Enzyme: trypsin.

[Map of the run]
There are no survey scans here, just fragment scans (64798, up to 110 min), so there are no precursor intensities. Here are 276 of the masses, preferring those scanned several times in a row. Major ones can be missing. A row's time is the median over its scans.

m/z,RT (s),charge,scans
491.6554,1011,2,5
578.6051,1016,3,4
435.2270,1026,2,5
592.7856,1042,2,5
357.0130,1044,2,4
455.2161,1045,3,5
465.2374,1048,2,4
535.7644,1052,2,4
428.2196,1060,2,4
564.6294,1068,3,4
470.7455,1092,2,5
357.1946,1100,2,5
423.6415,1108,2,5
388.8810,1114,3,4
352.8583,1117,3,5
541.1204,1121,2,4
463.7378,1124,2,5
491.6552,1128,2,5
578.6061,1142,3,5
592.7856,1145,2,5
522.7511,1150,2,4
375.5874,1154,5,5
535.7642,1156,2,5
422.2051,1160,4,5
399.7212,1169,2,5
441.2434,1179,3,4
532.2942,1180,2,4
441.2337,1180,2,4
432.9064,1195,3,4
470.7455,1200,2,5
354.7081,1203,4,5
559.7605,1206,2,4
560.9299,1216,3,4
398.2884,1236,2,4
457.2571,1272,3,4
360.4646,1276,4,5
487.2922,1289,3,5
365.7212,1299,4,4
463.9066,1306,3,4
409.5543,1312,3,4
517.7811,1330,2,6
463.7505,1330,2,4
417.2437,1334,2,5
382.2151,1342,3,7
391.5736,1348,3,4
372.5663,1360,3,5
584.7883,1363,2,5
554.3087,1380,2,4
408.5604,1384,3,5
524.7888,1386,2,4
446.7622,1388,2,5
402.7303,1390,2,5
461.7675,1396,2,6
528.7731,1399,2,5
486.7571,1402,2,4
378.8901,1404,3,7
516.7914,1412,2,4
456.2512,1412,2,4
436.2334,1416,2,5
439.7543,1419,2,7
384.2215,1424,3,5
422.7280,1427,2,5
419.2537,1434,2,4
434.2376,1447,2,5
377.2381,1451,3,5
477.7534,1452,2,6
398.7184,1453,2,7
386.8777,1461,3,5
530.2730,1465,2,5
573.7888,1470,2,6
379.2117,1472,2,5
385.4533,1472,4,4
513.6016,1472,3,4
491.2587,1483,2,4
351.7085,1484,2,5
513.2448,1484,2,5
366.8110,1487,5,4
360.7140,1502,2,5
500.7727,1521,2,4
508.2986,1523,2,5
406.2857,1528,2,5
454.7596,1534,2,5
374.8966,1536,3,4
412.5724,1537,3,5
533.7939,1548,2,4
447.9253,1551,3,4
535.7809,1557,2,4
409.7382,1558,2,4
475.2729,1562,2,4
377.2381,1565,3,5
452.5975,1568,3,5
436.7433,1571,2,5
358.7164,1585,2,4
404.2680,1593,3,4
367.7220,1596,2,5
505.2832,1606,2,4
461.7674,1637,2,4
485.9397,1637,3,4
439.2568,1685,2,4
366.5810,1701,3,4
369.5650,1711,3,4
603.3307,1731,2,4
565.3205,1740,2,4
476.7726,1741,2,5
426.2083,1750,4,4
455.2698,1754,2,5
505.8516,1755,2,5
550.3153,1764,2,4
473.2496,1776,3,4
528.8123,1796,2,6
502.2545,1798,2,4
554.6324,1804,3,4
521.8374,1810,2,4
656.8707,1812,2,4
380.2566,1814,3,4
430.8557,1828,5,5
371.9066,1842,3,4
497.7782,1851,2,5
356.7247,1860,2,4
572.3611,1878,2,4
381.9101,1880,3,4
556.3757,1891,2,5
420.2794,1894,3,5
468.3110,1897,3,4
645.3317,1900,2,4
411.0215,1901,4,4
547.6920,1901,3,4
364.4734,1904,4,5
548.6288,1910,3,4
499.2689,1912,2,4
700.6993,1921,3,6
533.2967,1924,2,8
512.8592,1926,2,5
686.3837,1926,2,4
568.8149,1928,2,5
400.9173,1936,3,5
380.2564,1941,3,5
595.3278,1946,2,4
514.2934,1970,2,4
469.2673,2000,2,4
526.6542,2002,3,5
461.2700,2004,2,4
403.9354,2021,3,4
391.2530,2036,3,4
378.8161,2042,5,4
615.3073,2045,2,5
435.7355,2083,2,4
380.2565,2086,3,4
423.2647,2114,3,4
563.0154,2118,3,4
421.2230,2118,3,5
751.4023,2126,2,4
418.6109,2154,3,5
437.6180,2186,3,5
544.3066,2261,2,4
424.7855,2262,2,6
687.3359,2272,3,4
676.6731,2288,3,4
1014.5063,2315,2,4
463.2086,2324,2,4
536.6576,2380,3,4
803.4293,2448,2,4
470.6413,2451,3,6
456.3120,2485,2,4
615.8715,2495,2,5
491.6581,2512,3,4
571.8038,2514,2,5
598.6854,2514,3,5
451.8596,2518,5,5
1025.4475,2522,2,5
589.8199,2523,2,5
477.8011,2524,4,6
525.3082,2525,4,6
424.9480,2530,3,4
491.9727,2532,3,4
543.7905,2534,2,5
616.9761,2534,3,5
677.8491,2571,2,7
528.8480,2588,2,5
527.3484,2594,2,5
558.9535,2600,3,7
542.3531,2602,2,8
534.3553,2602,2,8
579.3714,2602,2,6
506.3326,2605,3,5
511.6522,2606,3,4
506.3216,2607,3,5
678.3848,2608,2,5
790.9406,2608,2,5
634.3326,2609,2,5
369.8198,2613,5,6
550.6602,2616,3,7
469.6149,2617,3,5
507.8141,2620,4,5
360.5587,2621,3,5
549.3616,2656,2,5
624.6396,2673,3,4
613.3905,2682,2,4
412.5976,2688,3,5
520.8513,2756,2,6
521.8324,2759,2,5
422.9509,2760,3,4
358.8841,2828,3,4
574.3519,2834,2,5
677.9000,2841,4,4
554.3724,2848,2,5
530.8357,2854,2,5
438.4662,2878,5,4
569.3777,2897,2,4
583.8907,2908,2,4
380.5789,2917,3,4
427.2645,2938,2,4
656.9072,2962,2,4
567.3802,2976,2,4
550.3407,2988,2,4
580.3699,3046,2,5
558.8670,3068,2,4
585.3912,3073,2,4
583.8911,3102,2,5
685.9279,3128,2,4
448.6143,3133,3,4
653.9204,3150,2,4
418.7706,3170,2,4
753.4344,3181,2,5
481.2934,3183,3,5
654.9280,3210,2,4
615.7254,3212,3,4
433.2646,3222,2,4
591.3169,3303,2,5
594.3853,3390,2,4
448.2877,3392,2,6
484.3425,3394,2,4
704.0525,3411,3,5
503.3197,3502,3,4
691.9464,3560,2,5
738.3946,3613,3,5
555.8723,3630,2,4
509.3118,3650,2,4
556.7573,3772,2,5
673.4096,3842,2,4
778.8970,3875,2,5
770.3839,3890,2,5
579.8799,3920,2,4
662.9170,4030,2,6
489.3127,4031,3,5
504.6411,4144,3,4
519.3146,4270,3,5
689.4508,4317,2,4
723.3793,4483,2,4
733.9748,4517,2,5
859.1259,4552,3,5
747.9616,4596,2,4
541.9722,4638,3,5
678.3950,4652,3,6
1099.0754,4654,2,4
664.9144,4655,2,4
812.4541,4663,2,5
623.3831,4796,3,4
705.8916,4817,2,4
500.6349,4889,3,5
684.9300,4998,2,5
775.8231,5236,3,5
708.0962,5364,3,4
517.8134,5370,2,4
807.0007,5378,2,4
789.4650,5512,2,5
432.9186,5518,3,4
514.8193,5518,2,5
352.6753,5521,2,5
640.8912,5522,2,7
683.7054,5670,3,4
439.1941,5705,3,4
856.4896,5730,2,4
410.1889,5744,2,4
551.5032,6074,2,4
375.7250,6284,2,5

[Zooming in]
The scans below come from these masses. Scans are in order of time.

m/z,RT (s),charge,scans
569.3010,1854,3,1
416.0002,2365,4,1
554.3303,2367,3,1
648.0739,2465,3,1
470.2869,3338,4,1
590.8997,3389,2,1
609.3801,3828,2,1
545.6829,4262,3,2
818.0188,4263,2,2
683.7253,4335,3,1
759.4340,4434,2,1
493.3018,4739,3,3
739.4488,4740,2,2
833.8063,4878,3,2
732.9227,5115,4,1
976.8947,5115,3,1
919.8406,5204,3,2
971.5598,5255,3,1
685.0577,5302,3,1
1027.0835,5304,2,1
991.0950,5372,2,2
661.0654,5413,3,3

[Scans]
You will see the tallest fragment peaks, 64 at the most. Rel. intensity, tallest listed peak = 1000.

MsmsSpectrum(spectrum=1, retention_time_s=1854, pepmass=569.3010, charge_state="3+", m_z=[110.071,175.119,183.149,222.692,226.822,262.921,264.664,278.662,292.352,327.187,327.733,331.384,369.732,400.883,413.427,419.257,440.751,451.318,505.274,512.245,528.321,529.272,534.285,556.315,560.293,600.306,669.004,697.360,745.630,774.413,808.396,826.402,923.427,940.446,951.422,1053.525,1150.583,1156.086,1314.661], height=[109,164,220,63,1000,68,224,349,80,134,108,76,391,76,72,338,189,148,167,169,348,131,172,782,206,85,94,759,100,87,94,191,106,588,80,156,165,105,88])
Interpretation: [TMTpro]-GGHPINEPAPQER
Probability: 99%
Annotated peaks: immonium H = 110.071; y(1)+ = 175.119; b(3)++ = 278.662; b(4)++ = 327.187; b(2)+ = 419.257; b(6)++ = 440.751; b(7)++ = 505.274; y(4)-NH3+ = 512.245; a(3)+ = 528.321; y(4)+ = 529.272; b(3)+ = 556.315; y(5)+ = 600.306; y(6)+ = 697.360; y(7)-H2O+ = 808.396; y(7)+ = 826.402; y(8)-NH3+ = 923.427; y(8)+ = 940.446; y(9)+ = 1053.525; y(10)+ = 1150.583

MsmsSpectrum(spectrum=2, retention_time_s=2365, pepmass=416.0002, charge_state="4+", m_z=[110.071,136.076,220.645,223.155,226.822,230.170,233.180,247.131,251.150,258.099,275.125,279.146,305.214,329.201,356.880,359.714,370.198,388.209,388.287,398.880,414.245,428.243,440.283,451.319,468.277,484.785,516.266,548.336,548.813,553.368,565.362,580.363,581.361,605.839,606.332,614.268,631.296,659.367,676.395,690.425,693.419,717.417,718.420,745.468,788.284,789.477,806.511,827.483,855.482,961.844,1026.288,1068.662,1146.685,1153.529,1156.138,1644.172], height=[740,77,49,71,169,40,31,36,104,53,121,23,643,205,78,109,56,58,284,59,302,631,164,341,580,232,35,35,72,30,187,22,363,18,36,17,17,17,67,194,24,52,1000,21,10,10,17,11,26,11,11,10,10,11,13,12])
Interpretation: [TMTpro]-YIHHLQNK[TMTpro]
Probability: 99%
Annotated peaks: immonium H = 110.071; immonium Y = 136.076; internal-IH-CO = 223.155; internal-HH-CO = 247.131; internal-IH = 251.150; internal-HH = 275.125; whole tag = 305.214; b(3)++ = 359.714; internal-IHH = 388.209; b(4)++ = 428.243; a(1)+ = 440.283; y(1)+ = 451.319; b(1)+ = 468.277; b(5)++ = 484.785; internal-HHLQ = 516.266; y(2)-NH3+ = 548.336; b(6)++ = 548.813; a(2)+ = 553.368; y(2)+ = 565.362; b(2)+ = 581.361; b(7)++ = 605.839; y(3)-NH3+ = 676.395; a(3)+ = 690.425; y(3)+ = 693.419; b(3)+ = 718.420; y(4)-NH3+ = 789.477; y(4)+ = 806.511; a(4)+ = 827.483; b(4)+ = 855.482

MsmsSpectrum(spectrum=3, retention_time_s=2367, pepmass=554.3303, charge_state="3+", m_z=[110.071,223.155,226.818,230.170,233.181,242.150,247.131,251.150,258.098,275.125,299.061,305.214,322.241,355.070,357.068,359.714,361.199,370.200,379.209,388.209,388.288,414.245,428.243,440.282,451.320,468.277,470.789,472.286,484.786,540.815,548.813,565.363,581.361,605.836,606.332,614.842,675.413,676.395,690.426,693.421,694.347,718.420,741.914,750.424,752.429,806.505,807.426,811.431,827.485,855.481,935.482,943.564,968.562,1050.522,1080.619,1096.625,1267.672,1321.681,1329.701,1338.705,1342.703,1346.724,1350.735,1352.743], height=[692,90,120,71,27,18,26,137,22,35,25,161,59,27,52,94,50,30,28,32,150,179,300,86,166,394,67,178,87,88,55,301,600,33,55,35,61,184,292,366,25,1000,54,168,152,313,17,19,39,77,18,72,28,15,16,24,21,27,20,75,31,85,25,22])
The same neutral mass as scan 2, at another charge and at about the same time. Recurring here: that scan's b(4)++, b(5)++, b(6)++, b(7)++, y(1)+, y(2)+, y(3)+ and y(4)+.
Interpretation: [TMTpro]-YIHHLQNK[TMTpro]
Probability: 99%
Annotated peaks: immonium H = 110.071; internal-IH-CO = 223.155; internal-LQ = 242.150; internal-HH-CO = 247.131; internal-IH = 251.150; internal-HH = 275.125; whole tag = 305.214; b(3)++ = 359.714; internal-HLQ = 379.209; internal-IHH = 388.209; b(4)++ = 428.243; a(1)+ = 440.282; y(1)+ = 451.320; b(1)+ = 468.277; y(5)++ = 472.286; b(5)++ = 484.786; y(6)++ = 540.815; b(6)++ = 548.813; y(2)+ = 565.363; b(2)+ = 581.361; b(7)++ = 605.836; y(3)-H2O+ = 675.413; y(3)-NH3+ = 676.395; a(3)+ = 690.426; y(3)+ = 693.421; b(3)+ = 718.420; y(4)+ = 806.505; a(4)+ = 827.485; b(4)+ = 855.481; y(5)+ = 943.564; b(5)+ = 968.562; y(6)+ = 1080.619; b(6)+ = 1096.625

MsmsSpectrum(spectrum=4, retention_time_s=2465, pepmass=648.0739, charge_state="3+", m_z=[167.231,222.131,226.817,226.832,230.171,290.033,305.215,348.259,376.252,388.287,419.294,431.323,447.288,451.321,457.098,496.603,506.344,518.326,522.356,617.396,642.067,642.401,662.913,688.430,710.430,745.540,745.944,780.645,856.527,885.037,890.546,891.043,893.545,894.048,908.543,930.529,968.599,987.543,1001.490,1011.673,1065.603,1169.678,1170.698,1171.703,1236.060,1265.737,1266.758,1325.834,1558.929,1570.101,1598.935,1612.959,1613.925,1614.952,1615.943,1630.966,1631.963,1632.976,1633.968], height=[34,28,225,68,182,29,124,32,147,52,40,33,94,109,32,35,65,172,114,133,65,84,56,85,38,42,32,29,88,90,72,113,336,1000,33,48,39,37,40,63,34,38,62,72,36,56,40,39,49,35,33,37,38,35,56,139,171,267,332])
Interpretation: [TMTpro]-AAAVANQGK[TMTpro]AK[TMTpro] picked at isotope +1
Probability: 99%
Annotated peaks: whole tag = 305.215; a(1)+ = 348.259; b(1)+ = 376.252; a(2)+ = 419.294; b(2)+ = 447.288; y(1)+ = 451.321; y(4)++ = 506.344; b(3)+ = 518.326; y(2)+ = 522.356; b(4)+ = 617.396; precursor-NH3+++ = 642.067; precursor-NH3+++ isotope = 642.401; y(7)++ = 662.913; b(5)+ = 688.430; b(9)++ = 710.430; b(10)++ = 745.944; b(7)+ = 930.529; b(8)+ = 987.543; y(4)+ = 1011.673

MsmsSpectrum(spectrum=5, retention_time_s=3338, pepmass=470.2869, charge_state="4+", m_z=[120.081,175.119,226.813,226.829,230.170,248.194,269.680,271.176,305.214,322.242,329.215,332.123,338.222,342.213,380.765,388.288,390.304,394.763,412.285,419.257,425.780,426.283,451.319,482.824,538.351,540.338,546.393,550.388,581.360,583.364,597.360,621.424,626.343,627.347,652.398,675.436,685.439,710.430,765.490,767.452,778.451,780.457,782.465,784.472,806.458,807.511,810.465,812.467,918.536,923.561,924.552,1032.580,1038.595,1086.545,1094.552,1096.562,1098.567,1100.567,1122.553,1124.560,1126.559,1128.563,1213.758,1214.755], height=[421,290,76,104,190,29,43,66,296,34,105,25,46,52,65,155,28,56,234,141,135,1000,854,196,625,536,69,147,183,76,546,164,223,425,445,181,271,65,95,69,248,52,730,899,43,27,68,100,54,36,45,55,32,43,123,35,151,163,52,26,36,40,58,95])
Interpretation: [TMTpro]-NK[TMTpro]LDNFSK[TMTpro]
Probability: 99%
Annotated peaks: immonium F = 120.081; y(2)++ = 269.680; whole tag = 305.214; b(1)+ = 419.257; b(2)++ = 426.283; y(1)+ = 451.319; b(3)++ = 482.824; y(2)+ = 538.351; b(4)++ = 540.338; b(5)++ = 597.360

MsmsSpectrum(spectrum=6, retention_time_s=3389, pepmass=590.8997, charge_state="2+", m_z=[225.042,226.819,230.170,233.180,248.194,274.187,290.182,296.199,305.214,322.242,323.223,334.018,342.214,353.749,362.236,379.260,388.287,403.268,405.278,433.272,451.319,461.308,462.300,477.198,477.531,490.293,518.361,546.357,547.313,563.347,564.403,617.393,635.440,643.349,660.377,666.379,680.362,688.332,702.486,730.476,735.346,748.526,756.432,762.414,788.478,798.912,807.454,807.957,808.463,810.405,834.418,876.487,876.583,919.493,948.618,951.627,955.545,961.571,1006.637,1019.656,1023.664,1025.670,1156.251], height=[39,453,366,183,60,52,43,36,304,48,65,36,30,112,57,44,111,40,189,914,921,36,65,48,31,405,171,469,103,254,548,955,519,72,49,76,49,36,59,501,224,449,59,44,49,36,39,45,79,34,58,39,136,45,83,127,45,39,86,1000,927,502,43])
Interpretation: no reliable match

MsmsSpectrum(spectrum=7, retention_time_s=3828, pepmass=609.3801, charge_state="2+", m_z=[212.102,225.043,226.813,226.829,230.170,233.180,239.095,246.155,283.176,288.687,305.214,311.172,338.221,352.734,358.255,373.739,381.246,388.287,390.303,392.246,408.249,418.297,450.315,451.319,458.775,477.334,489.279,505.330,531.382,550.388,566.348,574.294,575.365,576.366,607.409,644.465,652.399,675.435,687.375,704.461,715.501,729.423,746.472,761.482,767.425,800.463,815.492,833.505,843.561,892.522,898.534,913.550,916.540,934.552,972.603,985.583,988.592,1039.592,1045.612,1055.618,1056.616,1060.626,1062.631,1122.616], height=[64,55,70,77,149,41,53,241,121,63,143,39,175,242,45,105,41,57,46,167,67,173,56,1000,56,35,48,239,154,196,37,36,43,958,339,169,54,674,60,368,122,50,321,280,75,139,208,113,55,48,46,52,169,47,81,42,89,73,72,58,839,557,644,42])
Interpretation: [TMTpro]-LLLAQEAR
Probability: 90%
Annotated peaks: y(2)+ = 246.155; whole tag = 305.214; a(1)+ = 390.303; b(1)+ = 418.297; b(2)+ = 531.382; y(5)+ = 574.294; b(3)+ = 644.465; y(6)+ = 687.375; b(4)+ = 715.501; y(7)+ = 800.463; b(5)+ = 843.561; b(6)+ = 972.603
Probably co-isolated: [TMTpro]-SIAVASTMGPGVK[TMTpro] (3+, m/z 609.36): y(1)+ = 451.319; b(2)+ = 505.330; y(2)+ = 550.388; b(3)+ = 576.366; y(3)+ = 607.409; b(4)+ = 675.435; y(4)+ = 704.461; b(5)+ = 746.472; y(5)+ = 761.482; b(6)+ = 833.505; y(6)+ = 892.522; b(7)+ = 934.552; b(9)+ = 1122.616

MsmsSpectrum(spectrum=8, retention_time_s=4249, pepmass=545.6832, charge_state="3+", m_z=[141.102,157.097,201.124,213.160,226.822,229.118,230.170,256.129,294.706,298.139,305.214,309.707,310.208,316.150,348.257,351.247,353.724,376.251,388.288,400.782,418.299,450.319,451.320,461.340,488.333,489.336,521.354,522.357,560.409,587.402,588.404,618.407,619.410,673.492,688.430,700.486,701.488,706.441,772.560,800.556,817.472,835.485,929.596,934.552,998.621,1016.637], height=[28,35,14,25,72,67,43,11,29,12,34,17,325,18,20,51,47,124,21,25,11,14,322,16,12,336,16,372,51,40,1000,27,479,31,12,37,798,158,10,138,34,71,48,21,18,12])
Interpretation: [TMTpro]-ALVIVESPAK[TMTpro]
Probability: 99%
Annotated peaks: internal-VE-CO = 201.124; internal-LV = 213.160; internal-VE = 229.118; internal-SPA = 256.129; internal-VES-H2O = 298.139; whole tag = 305.214; y(3)++ = 310.208; internal-VES = 316.150; a(1)+ = 348.257; y(4)++ = 353.724; b(1)+ = 376.251; y(1)+ = 451.320; a(2)+ = 461.340; b(2)+ = 489.336; y(2)+ = 522.357; a(3)+ = 560.409; b(3)+ = 588.404; y(3)+ = 619.410; a(4)+ = 673.492; y(4)-H2O+ = 688.430; b(4)+ = 701.488; y(4)+ = 706.441; a(5)+ = 772.560; b(5)+ = 800.556; y(5)-H2O+ = 817.472; y(5)+ = 835.485; b(6)+ = 929.596; y(6)+ = 934.552; b(7)-H2O+ = 998.621; b(7)+ = 1016.637

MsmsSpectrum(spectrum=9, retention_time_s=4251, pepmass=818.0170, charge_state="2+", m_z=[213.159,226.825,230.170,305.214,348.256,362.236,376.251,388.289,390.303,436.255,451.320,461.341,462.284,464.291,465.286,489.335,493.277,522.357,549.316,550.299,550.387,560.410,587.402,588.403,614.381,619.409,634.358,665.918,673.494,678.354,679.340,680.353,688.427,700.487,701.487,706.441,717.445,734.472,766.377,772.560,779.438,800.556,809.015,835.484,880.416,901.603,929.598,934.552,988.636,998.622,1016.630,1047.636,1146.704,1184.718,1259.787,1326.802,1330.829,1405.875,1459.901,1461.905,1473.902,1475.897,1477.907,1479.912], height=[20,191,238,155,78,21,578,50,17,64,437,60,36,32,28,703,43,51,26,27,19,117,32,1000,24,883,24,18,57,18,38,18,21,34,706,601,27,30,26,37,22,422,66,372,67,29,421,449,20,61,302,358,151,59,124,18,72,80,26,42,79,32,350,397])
The same neutral mass as scan 8, at another charge and at about the same time. The peaks in common include scan 8's b(6)+, b(7)+, y(1)+, y(2)+, y(3)+, y(4)+, y(5)+ and y(6)+.
Interpretation: [TMTpro]-ALVIVESPAK[TMTpro]
Probability: 99%
Annotated peaks: internal-LV = 213.159; whole tag = 305.214; a(1)+ = 348.256; b(1)+ = 376.251; y(1)+ = 451.320; a(2)+ = 461.341; b(2)+ = 489.335; y(2)+ = 522.357; a(3)+ = 560.410; b(3)+ = 588.403; y(3)+ = 619.409; a(4)+ = 673.494; y(4)-H2O+ = 688.427; b(4)+ = 701.487; y(4)+ = 706.441; a(5)+ = 772.560; b(5)+ = 800.556; precursor-H2O++ = 809.015; y(5)+ = 835.484; a(6)+ = 901.603; b(6)+ = 929.598; y(6)+ = 934.552; a(7)+ = 988.636; b(7)-H2O+ = 998.622; b(7)+ = 1016.630; y(7)+ = 1047.636; y(8)+ = 1146.704; b(9)+ = 1184.718; y(9)+ = 1259.787

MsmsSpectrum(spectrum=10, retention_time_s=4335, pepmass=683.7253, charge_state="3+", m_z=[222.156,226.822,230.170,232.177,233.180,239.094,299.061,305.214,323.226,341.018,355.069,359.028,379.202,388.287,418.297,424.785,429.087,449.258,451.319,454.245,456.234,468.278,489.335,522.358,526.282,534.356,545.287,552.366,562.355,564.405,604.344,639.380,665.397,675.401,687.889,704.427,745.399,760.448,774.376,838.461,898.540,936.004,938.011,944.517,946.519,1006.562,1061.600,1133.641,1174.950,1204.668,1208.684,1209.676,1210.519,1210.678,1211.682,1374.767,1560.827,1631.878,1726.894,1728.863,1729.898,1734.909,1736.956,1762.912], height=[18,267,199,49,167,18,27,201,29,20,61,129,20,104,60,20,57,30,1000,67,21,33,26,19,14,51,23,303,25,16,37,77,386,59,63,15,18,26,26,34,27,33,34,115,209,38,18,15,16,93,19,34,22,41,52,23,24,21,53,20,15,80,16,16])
Interpretation: [TMTpro]-LAADYFSEQLK[TMTpro]R
Probability: 90%
Annotated peaks: whole tag = 305.214; b(1)+ = 418.297; y(4)++ = 424.785; b(2)+ = 489.335; b(4)+ = 675.401; y(8)++ = 687.889; y(9)++ = 745.399; b(5)+ = 838.461; y(8)+ = 1374.767; y(10)+ = 1560.827; y(11)+ = 1631.878

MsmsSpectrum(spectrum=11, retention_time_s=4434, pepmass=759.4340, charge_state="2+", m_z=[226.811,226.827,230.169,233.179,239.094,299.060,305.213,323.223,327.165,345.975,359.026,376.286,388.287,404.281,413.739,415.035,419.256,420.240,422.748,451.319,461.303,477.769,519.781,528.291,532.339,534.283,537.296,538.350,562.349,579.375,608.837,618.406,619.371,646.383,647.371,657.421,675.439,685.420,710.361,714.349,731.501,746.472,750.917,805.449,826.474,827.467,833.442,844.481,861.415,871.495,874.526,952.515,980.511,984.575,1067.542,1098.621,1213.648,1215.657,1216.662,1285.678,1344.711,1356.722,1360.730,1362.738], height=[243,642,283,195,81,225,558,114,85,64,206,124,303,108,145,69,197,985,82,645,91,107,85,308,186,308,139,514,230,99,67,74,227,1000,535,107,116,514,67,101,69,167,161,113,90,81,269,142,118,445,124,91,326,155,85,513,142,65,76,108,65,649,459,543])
Interpretation: [TMTpro]-N[Deamidated]NIWFSK[TMTpro]
Probability: 95%
Annotated peaks: whole tag = 305.213; b(1)+ = 420.240; y(1)+ = 451.319; b(2)+ = 534.283; y(2)+ = 538.350; a(3)+ = 619.371; b(3)+ = 647.371; y(3)+ = 685.420; precursor-NH3++ = 750.917; a(4)+ = 805.449; b(4)+ = 833.442; y(4)+ = 871.495; a(5)+ = 952.515; b(5)+ = 980.511; y(5)+ = 984.575; b(6)+ = 1067.542; y(6)+ = 1098.621

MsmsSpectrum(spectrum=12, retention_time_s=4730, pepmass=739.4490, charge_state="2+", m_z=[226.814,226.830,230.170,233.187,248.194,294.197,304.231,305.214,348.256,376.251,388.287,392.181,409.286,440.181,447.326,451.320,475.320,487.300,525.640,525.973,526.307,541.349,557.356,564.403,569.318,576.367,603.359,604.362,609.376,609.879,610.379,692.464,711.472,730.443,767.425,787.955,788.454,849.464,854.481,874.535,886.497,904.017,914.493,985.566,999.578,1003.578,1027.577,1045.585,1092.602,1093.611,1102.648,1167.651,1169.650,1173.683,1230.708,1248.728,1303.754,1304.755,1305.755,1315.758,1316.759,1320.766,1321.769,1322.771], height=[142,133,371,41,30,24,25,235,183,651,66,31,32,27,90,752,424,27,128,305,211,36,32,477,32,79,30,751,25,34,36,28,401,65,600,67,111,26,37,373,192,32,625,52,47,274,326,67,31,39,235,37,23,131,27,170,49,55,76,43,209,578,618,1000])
Interpretation: [TMTpro]-AVEYFLK[TMTpro]
Probability: 99%
Annotated peaks: whole tag = 305.214; a(1)+ = 348.256; b(1)+ = 376.251; internal-VEY = 392.181; internal-EYF = 440.181; a(2)+ = 447.326; y(1)+ = 451.320; b(2)+ = 475.320; y(2)+ = 564.403; a(3)+ = 576.367; b(3)+ = 604.362; y(3)+ = 711.472; precursor-H2O++ = 730.443; b(4)+ = 767.425; y(4)+ = 874.535; a(5)+ = 886.497; b(5)+ = 914.493; y(5)-H2O+ = 985.566; a(6)+ = 999.578; y(5)+ = 1003.578; b(6)+ = 1027.577; y(6)+ = 1102.648

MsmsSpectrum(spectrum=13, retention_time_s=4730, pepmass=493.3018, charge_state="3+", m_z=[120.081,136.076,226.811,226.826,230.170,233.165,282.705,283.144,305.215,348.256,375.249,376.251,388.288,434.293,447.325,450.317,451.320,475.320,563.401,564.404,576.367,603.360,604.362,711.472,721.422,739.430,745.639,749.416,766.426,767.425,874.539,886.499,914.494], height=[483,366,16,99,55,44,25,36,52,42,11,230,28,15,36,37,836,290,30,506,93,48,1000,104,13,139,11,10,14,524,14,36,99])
The same neutral mass as scan 12, at another charge and at about the same time. Recurring here: that scan's b(2)+, b(3)+, b(4)+, b(5)+, y(1)+, y(2)+, y(3)+ and y(4)+.
Interpretation: [TMTpro]-AVEYFLK[TMTpro]
Probability: 99%
Annotated peaks: immonium F = 120.081; immonium Y = 136.076; y(2)++ = 282.705; whole tag = 305.215; a(1)+ = 348.256; b(1)+ = 376.251; y(1)-NH3+ = 434.293; a(2)+ = 447.325; y(1)+ = 451.320; b(2)+ = 475.320; y(2)+ = 564.404; a(3)+ = 576.367; b(3)+ = 604.362; y(3)+ = 711.472; a(4)+ = 739.430; b(4)-H2O+ = 749.416; b(4)+ = 767.425; y(4)+ = 874.539; a(5)+ = 886.499; b(5)+ = 914.494

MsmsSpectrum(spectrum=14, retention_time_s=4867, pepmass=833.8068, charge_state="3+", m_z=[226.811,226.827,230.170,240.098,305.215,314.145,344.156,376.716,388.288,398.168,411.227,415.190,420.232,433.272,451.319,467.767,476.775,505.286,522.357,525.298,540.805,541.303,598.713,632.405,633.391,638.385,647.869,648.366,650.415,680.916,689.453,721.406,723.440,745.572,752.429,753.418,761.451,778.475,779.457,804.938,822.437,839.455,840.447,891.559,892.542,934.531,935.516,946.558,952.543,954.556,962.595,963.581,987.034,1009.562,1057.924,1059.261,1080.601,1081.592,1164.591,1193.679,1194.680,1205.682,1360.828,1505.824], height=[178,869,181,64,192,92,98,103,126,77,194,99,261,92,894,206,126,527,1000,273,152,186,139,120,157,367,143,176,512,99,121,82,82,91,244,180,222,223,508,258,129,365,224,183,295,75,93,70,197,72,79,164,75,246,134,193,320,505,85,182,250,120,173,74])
Interpretation: [TMTpro]-GYINSLGALTGGQALQ[Deamidated]QAK[TMTpro]
Probability: 60%
Lower-ranked matches: [TMTpro]-GYINSLGALTGGQ[Deamidated]ALQQAK[TMTpro] - 30%
The doubt is over which residue is modified.
Annotated peaks for the leading candidate: whole tag = 305.215; internal-GGQA = 314.145; internal-TGGQ = 344.156; y(1)+ = 451.319; y(2)+ = 522.357; b(2)+ = 525.298; y(3)-H2O+ = 632.405; y(3)-NH3+ = 633.391; b(3)+ = 638.385; y(3)+ = 650.415; b(4)+ = 752.429; y(4)-H2O+ = 761.451; y(4)+ = 779.457; b(5)-NH3+ = 822.437; b(5)+ = 839.455; y(5)+ = 892.542; b(6)-H2O+ = 934.531; b(6)-NH3+ = 935.516; y(6)-NH3+ = 946.558; b(6)+ = 952.543; y(6)+ = 963.581; b(7)+ = 1009.562; b(8)+ = 1080.601; b(9)+ = 1193.679; b(9)+ isotope = 1194.680; y(9)+ = 1205.682

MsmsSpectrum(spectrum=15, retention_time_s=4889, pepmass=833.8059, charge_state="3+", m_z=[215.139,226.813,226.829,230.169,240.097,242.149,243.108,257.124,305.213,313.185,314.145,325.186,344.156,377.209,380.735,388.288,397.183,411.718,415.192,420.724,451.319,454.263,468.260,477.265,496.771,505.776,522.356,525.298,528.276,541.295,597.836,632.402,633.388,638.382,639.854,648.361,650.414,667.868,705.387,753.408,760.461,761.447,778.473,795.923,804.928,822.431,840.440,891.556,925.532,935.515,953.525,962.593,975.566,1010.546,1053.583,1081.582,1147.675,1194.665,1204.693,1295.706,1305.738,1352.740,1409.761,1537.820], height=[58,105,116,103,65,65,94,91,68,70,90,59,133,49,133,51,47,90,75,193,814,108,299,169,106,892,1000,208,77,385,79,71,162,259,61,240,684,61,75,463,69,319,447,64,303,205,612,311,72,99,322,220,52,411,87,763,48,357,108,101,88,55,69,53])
Interpretation: [TMTpro]-GYIN[Deamidated]SLGALTGGQALQQAK[TMTpro]
Probability: 99%
Annotated peaks: internal-LT = 215.139; internal-LQ = 242.149; internal-GGQ = 243.108; internal-QQ = 257.124; whole tag = 305.213; internal-QAL = 313.185; internal-GGQA = 314.145; internal-TGGQ = 344.156; y(1)+ = 451.319; y(2)+ = 522.356; b(2)+ = 525.298; y(3)-H2O+ = 632.402; y(3)-NH3+ = 633.388; b(3)+ = 638.382; y(3)+ = 650.414; b(4)+ = 753.408; y(4)-H2O+ = 760.461; y(4)-NH3+ = 761.447; y(4)+ = 778.473; b(5)-H2O+ = 822.431; b(5)+ = 840.440; y(5)+ = 891.556; a(6)+ = 925.532; b(6)-H2O+ = 935.515; b(6)+ = 953.525; y(6)+ = 962.593; b(7)+ = 1010.546; a(8)+ = 1053.583; b(8)+ = 1081.582; y(8)+ = 1147.675; b(9)+ = 1194.665; y(9)+ = 1204.693; b(10)+ = 1295.706; y(10)+ = 1305.738; b(11)+ = 1352.740; b(12)+ = 1409.761; b(13)+ = 1537.820

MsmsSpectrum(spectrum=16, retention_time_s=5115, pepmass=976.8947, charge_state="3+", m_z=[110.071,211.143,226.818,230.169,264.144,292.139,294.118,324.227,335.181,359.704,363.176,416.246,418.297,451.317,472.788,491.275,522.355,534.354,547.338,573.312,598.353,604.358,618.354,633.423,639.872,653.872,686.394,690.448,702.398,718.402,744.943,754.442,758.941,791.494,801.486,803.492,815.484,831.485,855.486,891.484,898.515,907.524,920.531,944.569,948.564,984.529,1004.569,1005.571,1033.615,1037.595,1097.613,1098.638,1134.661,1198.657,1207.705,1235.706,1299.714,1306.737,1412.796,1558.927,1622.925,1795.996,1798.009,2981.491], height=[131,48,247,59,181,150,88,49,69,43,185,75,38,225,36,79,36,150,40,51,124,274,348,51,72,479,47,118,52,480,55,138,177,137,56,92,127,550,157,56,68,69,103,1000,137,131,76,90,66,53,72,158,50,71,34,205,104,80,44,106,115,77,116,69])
Interpretation: [TMTpro]-GELNILPGHAPLITTLETGVM[Oxidation]K[TMTpro]
Probability: 99%
Annotated peaks: immonium H = 110.071; internal-LP = 211.143; internal-PGH = 292.139; internal-ILP = 324.227; internal-PGHA = 363.176; y(1)+ = 451.317; b(2)+ = 491.275; y(2)-CH4SO+ = 534.354; internal-PGHAPL = 573.312; y(2)+ = 598.353; b(3)+ = 604.358; b(9)++ = 618.354; y(3)-CH4SO+ = 633.423; b(10)++ = 653.872; y(4)-CH4SO+ = 690.448; b(11)++ = 702.398; b(4)+ = 718.402; y(4)+ = 754.442; b(12)++ = 758.941; y(5)-CH4SO+ = 791.494; a(5)+ = 803.492; b(13)++ = 815.484; b(5)+ = 831.485; y(5)+ = 855.486; b(15)-H2O++ = 907.524; y(6)-CH4SO+ = 920.531; b(6)+ = 944.569; y(6)+ = 984.529; y(7)-CH4SO+ = 1033.615; b(17)++ = 1037.595; y(7)+ = 1097.613; b(8)+ = 1098.638; y(8)-CH4SO+ = 1134.661; y(8)+ = 1198.657; a(9)+ = 1207.705; b(9)+ = 1235.706; y(9)+ = 1299.714; b(10)+ = 1306.737; y(10)+ = 1412.796; y(12)-CH4SO+ = 1558.927; y(12)+ = 1622.925

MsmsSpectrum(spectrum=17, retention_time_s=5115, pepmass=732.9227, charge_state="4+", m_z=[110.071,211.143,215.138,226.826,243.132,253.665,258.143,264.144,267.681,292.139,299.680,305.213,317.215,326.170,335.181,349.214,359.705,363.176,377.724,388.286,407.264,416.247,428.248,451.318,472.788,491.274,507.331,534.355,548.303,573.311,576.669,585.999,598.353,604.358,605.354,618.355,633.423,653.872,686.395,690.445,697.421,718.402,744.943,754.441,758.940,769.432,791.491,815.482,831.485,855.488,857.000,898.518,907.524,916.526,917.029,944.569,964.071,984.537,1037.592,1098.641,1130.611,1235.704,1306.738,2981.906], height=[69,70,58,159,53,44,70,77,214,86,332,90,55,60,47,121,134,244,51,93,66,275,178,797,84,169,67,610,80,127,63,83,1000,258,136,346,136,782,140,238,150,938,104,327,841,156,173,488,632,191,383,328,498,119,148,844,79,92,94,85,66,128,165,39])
The same neutral mass as scan 16, in a different charge state and at about the same time. Shared peaks include that scan's b(12)++, b(13)++, b(17)++, y(1)+, y(2)+, y(4)+, y(5)+ and y(6)+.
Interpretation: [TMTpro]-GELNILPGHAPLITTLETGVM[Oxidation]K[TMTpro]
Probability: 99%
Annotated peaks: immonium H = 110.071; internal-LP = 211.143; internal-IT = 215.138; internal-EL = 243.132; internal-TGV = 258.143; y(2)-CH4SO++ = 267.681; internal-PGH = 292.139; y(2)++ = 299.680; whole tag = 305.213; y(3)-CH4SO++ = 317.215; y(3)++ = 349.214; internal-PGHA = 363.176; y(4)++ = 377.724; y(5)++ = 428.248; y(1)+ = 451.318; b(2)+ = 491.274; y(2)-CH4SO+ = 534.355; internal-PGHAPL = 573.311; y(2)+ = 598.353; b(3)+ = 604.358; b(9)++ = 618.355; y(3)-CH4SO+ = 633.423; b(10)++ = 653.872; y(4)-CH4SO+ = 690.445; y(3)+ = 697.421; b(4)+ = 718.402; y(4)+ = 754.441; b(12)++ = 758.940; y(5)-CH4SO+ = 791.491; b(13)++ = 815.482; b(5)+ = 831.485; y(5)+ = 855.488; b(14)-H2O++ = 857.000; b(15)-H2O++ = 907.524; b(15)++ = 916.526; b(15)++ isotope = 917.029; b(6)+ = 944.569; b(16)-H2O++ = 964.071; y(6)+ = 984.537; b(17)++ = 1037.592; b(8)+ = 1098.641; b(9)+ = 1235.704; b(10)+ = 1306.738

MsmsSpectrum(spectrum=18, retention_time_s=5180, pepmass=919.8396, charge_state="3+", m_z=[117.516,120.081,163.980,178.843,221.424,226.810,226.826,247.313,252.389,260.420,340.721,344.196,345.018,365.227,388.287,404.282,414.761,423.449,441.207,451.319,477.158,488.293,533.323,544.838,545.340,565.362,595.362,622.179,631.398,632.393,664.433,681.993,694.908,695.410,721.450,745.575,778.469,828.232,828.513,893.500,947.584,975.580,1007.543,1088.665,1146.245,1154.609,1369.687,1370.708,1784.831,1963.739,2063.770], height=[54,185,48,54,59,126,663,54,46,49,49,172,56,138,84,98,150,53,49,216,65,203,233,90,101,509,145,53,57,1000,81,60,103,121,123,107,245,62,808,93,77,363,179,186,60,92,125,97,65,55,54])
Interpretation: [TMTpro]-VEVPVFLTQASQFNDGGVNK[TMTpro]
Probability: 99%
Annotated peaks: immonium F = 120.081; internal-PVF = 344.196; b(1)+ = 404.282; y(1)+ = 451.319; b(2)+ = 533.323; y(2)+ = 565.362; b(3)+ = 632.393; y(3)+ = 664.433; y(4)+ = 721.450; y(5)+ = 778.469; b(5)+ = 828.513; y(6)+ = 893.500; a(6)+ = 947.584; b(6)+ = 975.580; y(7)+ = 1007.543; b(7)+ = 1088.665; y(8)+ = 1154.609

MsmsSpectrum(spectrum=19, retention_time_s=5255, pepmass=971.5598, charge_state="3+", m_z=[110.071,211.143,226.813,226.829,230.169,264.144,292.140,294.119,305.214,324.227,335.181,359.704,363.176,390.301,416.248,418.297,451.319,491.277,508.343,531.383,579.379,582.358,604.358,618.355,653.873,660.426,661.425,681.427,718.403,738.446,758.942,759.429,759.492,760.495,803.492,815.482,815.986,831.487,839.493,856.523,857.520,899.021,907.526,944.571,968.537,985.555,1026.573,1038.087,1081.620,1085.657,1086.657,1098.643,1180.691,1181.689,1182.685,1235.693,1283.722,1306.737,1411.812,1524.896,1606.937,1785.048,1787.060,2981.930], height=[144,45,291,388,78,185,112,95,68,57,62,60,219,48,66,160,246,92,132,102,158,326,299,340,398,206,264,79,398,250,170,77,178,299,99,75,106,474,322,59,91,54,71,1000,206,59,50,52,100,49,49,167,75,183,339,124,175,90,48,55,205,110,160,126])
Against scan 17, the neutral mass is about 16.00 Da lighter. Shared peaks include that scan's b(8)+, b(9)+, b(9)++, b(10)+, b(10)++, b(12)++, b(13)++ and y(1)+. Moved by the same mass: scan 17's y(2)+ to 582.358, y(3)+ to 681.427, y(4)+ to 738.446, y(5)+ to 839.493, y(6)+ to 968.537.
Interpretation: [TMTpro]-GELNILPGHAPLITTLETGVMK[TMTpro]
Probability: 99%
Annotated peaks: immonium H = 110.071; internal-LP = 211.143; internal-PGH = 292.140; whole tag = 305.214; internal-ILP = 324.227; internal-PGHA = 363.176; y(1)+ = 451.319; b(2)+ = 491.277; y(2)+ = 582.358; b(3)+ = 604.358; b(9)++ = 618.355; b(10)++ = 653.873; y(3)+ = 681.427; b(4)+ = 718.403; y(4)+ = 738.446; b(12)++ = 758.942; a(5)+ = 803.492; b(13)++ = 815.482; b(13)++ isotope = 815.986; b(5)+ = 831.487; y(5)+ = 839.493; y(14)-H2O++ = 899.021; b(15)-H2O++ = 907.526; b(6)+ = 944.571; y(6)+ = 968.537; y(7)+ = 1081.620; b(8)+ = 1098.643; b(9)+ = 1235.693; y(9)+ = 1283.722; b(10)+ = 1306.737; y(12)+ = 1606.937
Probably co-isolated: [TMTpro]-LIEVPVEYIAGK[TMTpro] (2+, m/z 970.09): y(2)+ = 508.343; b(2)+ = 531.383; y(3)+ = 579.379; b(3)+ = 660.426; b(4)+ = 759.492; y(8)+ = 1180.691

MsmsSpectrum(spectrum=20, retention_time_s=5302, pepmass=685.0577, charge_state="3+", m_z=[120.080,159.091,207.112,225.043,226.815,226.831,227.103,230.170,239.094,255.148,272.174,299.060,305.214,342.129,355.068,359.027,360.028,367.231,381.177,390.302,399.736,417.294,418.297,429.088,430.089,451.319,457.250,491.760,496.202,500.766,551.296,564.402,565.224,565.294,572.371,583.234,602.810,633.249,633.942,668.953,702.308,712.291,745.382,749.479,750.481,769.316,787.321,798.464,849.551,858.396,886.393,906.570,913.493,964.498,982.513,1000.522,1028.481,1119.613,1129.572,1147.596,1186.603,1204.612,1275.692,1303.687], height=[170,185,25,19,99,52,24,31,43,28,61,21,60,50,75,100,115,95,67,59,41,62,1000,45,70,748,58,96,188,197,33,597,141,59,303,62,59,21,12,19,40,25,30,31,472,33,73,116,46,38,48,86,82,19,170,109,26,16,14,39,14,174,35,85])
Interpretation: [TMTpro]-LPGPEDSFGVWLK[TMTpro]
Probability: 99%
Annotated peaks: immonium F = 120.080; immonium W = 159.091; internal-PE = 227.103; whole tag = 305.214; internal-PED = 342.129; y(3)-NH3++ = 367.231; internal-PGPE = 381.177; a(1)+ = 390.302; b(1)+ = 418.297; y(1)+ = 451.319; internal-PGPED = 496.202; y(2)+ = 564.402; b(3)+ = 572.371; internal-PGPEDS = 583.234; internal-PEDSFG = 633.249; y(3)+ = 750.481; b(5)+ = 798.464; y(4)+ = 849.551; y(5)+ = 906.570; b(6)+ = 913.493; b(7)-H2O+ = 982.513; b(7)+ = 1000.522; b(8)-H2O+ = 1129.572; b(8)+ = 1147.596; b(9)-H2O+ = 1186.603; b(9)+ = 1204.612; a(10)+ = 1275.692; b(10)+ = 1303.687

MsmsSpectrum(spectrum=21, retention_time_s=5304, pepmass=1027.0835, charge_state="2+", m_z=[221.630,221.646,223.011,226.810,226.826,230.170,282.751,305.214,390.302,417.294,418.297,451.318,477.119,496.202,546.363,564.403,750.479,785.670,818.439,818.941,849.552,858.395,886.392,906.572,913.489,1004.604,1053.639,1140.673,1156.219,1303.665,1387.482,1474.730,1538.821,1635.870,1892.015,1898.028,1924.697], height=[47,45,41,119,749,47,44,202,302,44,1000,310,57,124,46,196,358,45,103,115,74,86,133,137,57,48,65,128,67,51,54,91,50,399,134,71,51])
Same neutral mass as scan 20, at another charge and at about the same time. Recurring here: scan 20's b(1)+, b(6)+, b(10)+, y(1)+, y(2)+, y(3)+, y(4)+ and y(5)+.
Interpretation: [TMTpro]-LPGPEDSFGVWLK[TMTpro]
Probability: 99%
Annotated peaks: whole tag = 305.214; a(1)+ = 390.302; b(1)+ = 418.297; y(1)+ = 451.318; internal-PGPED = 496.202; y(2)+ = 564.403; y(3)+ = 750.479; y(12)++ = 818.439; y(12)++ isotope = 818.941; y(4)+ = 849.552; y(5)+ = 906.572; b(6)+ = 913.489; y(6)+ = 1053.639; y(7)+ = 1140.673; b(10)+ = 1303.665; y(11)+ = 1538.821; y(12)+ = 1635.870

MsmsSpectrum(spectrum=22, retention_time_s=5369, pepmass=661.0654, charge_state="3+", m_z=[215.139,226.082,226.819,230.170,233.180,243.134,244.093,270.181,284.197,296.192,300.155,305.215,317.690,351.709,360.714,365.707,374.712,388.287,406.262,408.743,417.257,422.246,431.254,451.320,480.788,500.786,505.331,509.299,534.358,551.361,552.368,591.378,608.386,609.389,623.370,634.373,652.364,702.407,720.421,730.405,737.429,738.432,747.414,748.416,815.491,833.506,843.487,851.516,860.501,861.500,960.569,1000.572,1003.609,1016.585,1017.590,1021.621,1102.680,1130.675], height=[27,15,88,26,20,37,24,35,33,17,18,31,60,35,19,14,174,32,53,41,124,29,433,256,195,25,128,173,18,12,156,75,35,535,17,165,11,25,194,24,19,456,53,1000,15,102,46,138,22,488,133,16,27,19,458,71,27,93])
Interpretation: [TMTpro]-TVENIVGLIEGTK[TMTpro]
Probability: 99%
Annotated peaks: internal-IE-CO = 215.139; internal-EN-H2O = 226.082; internal-IE = 243.134; internal-EN = 244.093; internal-IVG = 270.181; internal-GLI = 284.197; y(3)-H2O++ = 296.192; internal-IEG = 300.155; whole tag = 305.215; y(4)-H2O++ = 360.714; b(1)+ = 406.262; y(5)-H2O++ = 417.257; y(1)+ = 451.320; b(2)+ = 505.331; y(2)-H2O+ = 534.358; y(2)+ = 552.368; y(3)-H2O+ = 591.378; y(9)-H2O++ = 608.386; y(3)+ = 609.389; b(3)+ = 634.373; y(4)-H2O+ = 720.421; b(4)-H2O+ = 730.405; y(4)+ = 738.432; b(4)+ = 748.416; y(5)-H2O+ = 833.506; b(5)-H2O+ = 843.487; y(5)+ = 851.516; b(5)+ = 861.500; b(6)+ = 960.569; b(7)-NH3+ = 1000.572; y(7)-H2O+ = 1003.609; b(7)+ = 1017.590; y(7)+ = 1021.621; y(8)-H2O+ = 1102.680; b(8)+ = 1130.675

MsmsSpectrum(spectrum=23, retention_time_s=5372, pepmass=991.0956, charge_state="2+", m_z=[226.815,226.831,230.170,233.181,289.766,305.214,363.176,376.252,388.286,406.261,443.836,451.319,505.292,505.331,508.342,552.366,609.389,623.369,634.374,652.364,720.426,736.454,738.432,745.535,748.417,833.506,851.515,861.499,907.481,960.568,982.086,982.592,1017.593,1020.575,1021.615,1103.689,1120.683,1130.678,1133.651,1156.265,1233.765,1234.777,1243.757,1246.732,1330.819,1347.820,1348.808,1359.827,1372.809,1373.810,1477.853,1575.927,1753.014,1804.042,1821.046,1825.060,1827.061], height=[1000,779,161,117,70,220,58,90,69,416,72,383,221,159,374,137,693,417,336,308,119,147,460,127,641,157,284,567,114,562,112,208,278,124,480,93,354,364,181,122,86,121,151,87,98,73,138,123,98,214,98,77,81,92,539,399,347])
The same neutral mass as scan 22, in a different charge state and at about the same time. The peaks in common include scan 22's b(7)+, b(8)+, y(1)+, y(2)+, y(3)+, y(4)+, y(5)+ and y(7)+.
Interpretation: [TMTpro]-TVENIVGLIEGTK[TMTpro]
Probability: 99%
Annotated peaks: whole tag = 305.214; b(1)+ = 406.261; y(1)+ = 451.319; b(2)+ = 505.331; y(2)+ = 552.366; y(3)+ = 609.389; b(3)+ = 634.374; y(4)-H2O+ = 720.426; y(4)+ = 738.432; b(4)+ = 748.417; y(5)-H2O+ = 833.506; y(5)+ = 851.515; b(5)+ = 861.499; b(6)+ = 960.568; precursor-H2O++ = 982.086; precursor-NH3++ = 982.592; b(7)+ = 1017.593; y(7)+ = 1021.615; y(8)+ = 1120.683; b(8)+ = 1130.678; y(9)+ = 1233.765; y(9)+ isotope = 1234.777; b(9)+ = 1243.757; y(10)+ = 1347.820; b(10)+ = 1372.809; y(12)+ = 1575.927

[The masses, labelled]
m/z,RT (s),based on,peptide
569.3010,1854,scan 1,[TMTpro]-GGHPINEPAPQER
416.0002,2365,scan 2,[TMTpro]-YIHHLQNK[TMTpro]
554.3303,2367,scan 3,[TMTpro]-YIHHLQNK[TMTpro]
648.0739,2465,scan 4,[TMTpro]-AAAVANQGK[TMTpro]AK[TMTpro] picked at isotope +1
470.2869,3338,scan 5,[TMTpro]-NK[TMTpro]LDNFSK[TMTpro]
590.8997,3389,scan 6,no label
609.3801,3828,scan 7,[TMTpro]-LLLAQEAR
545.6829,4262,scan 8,[TMTpro]-ALVIVESPAK[TMTpro]
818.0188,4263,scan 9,[TMTpro]-ALVIVESPAK[TMTpro]
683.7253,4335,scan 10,[TMTpro]-LAADYFSEQLK[TMTpro]R
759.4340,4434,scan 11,[TMTpro]-N[Deamidated]NIWFSK[TMTpro]
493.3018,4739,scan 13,[TMTpro]-AVEYFLK[TMTpro]
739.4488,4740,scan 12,[TMTpro]-AVEYFLK[TMTpro]
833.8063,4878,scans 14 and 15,[TMTpro]-GYIN[Deamidated]SLGALTGGQALQQAK[TMTpro]
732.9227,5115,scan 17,[TMTpro]-GELNILPGHAPLITTLETGVM[Oxidation]K[TMTpro]
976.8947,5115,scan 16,[TMTpro]-GELNILPGHAPLITTLETGVM[Oxidation]K[TMTpro]
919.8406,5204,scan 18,[TMTpro]-VEVPVFLTQASQFNDGGVNK[TMTpro]
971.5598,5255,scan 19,[TMTpro]-GELNILPGHAPLITTLETGVMK[TMTpro]
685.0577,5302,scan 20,[TMTpro]-LPGPEDSFGVWLK[TMTpro]
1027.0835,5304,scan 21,[TMTpro]-LPGPEDSFGVWLK[TMTpro]
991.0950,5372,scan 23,[TMTpro]-TVENIVGLIEGTK[TMTpro]
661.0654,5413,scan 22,[TMTpro]-TVENIVGLIEGTK[TMTpro]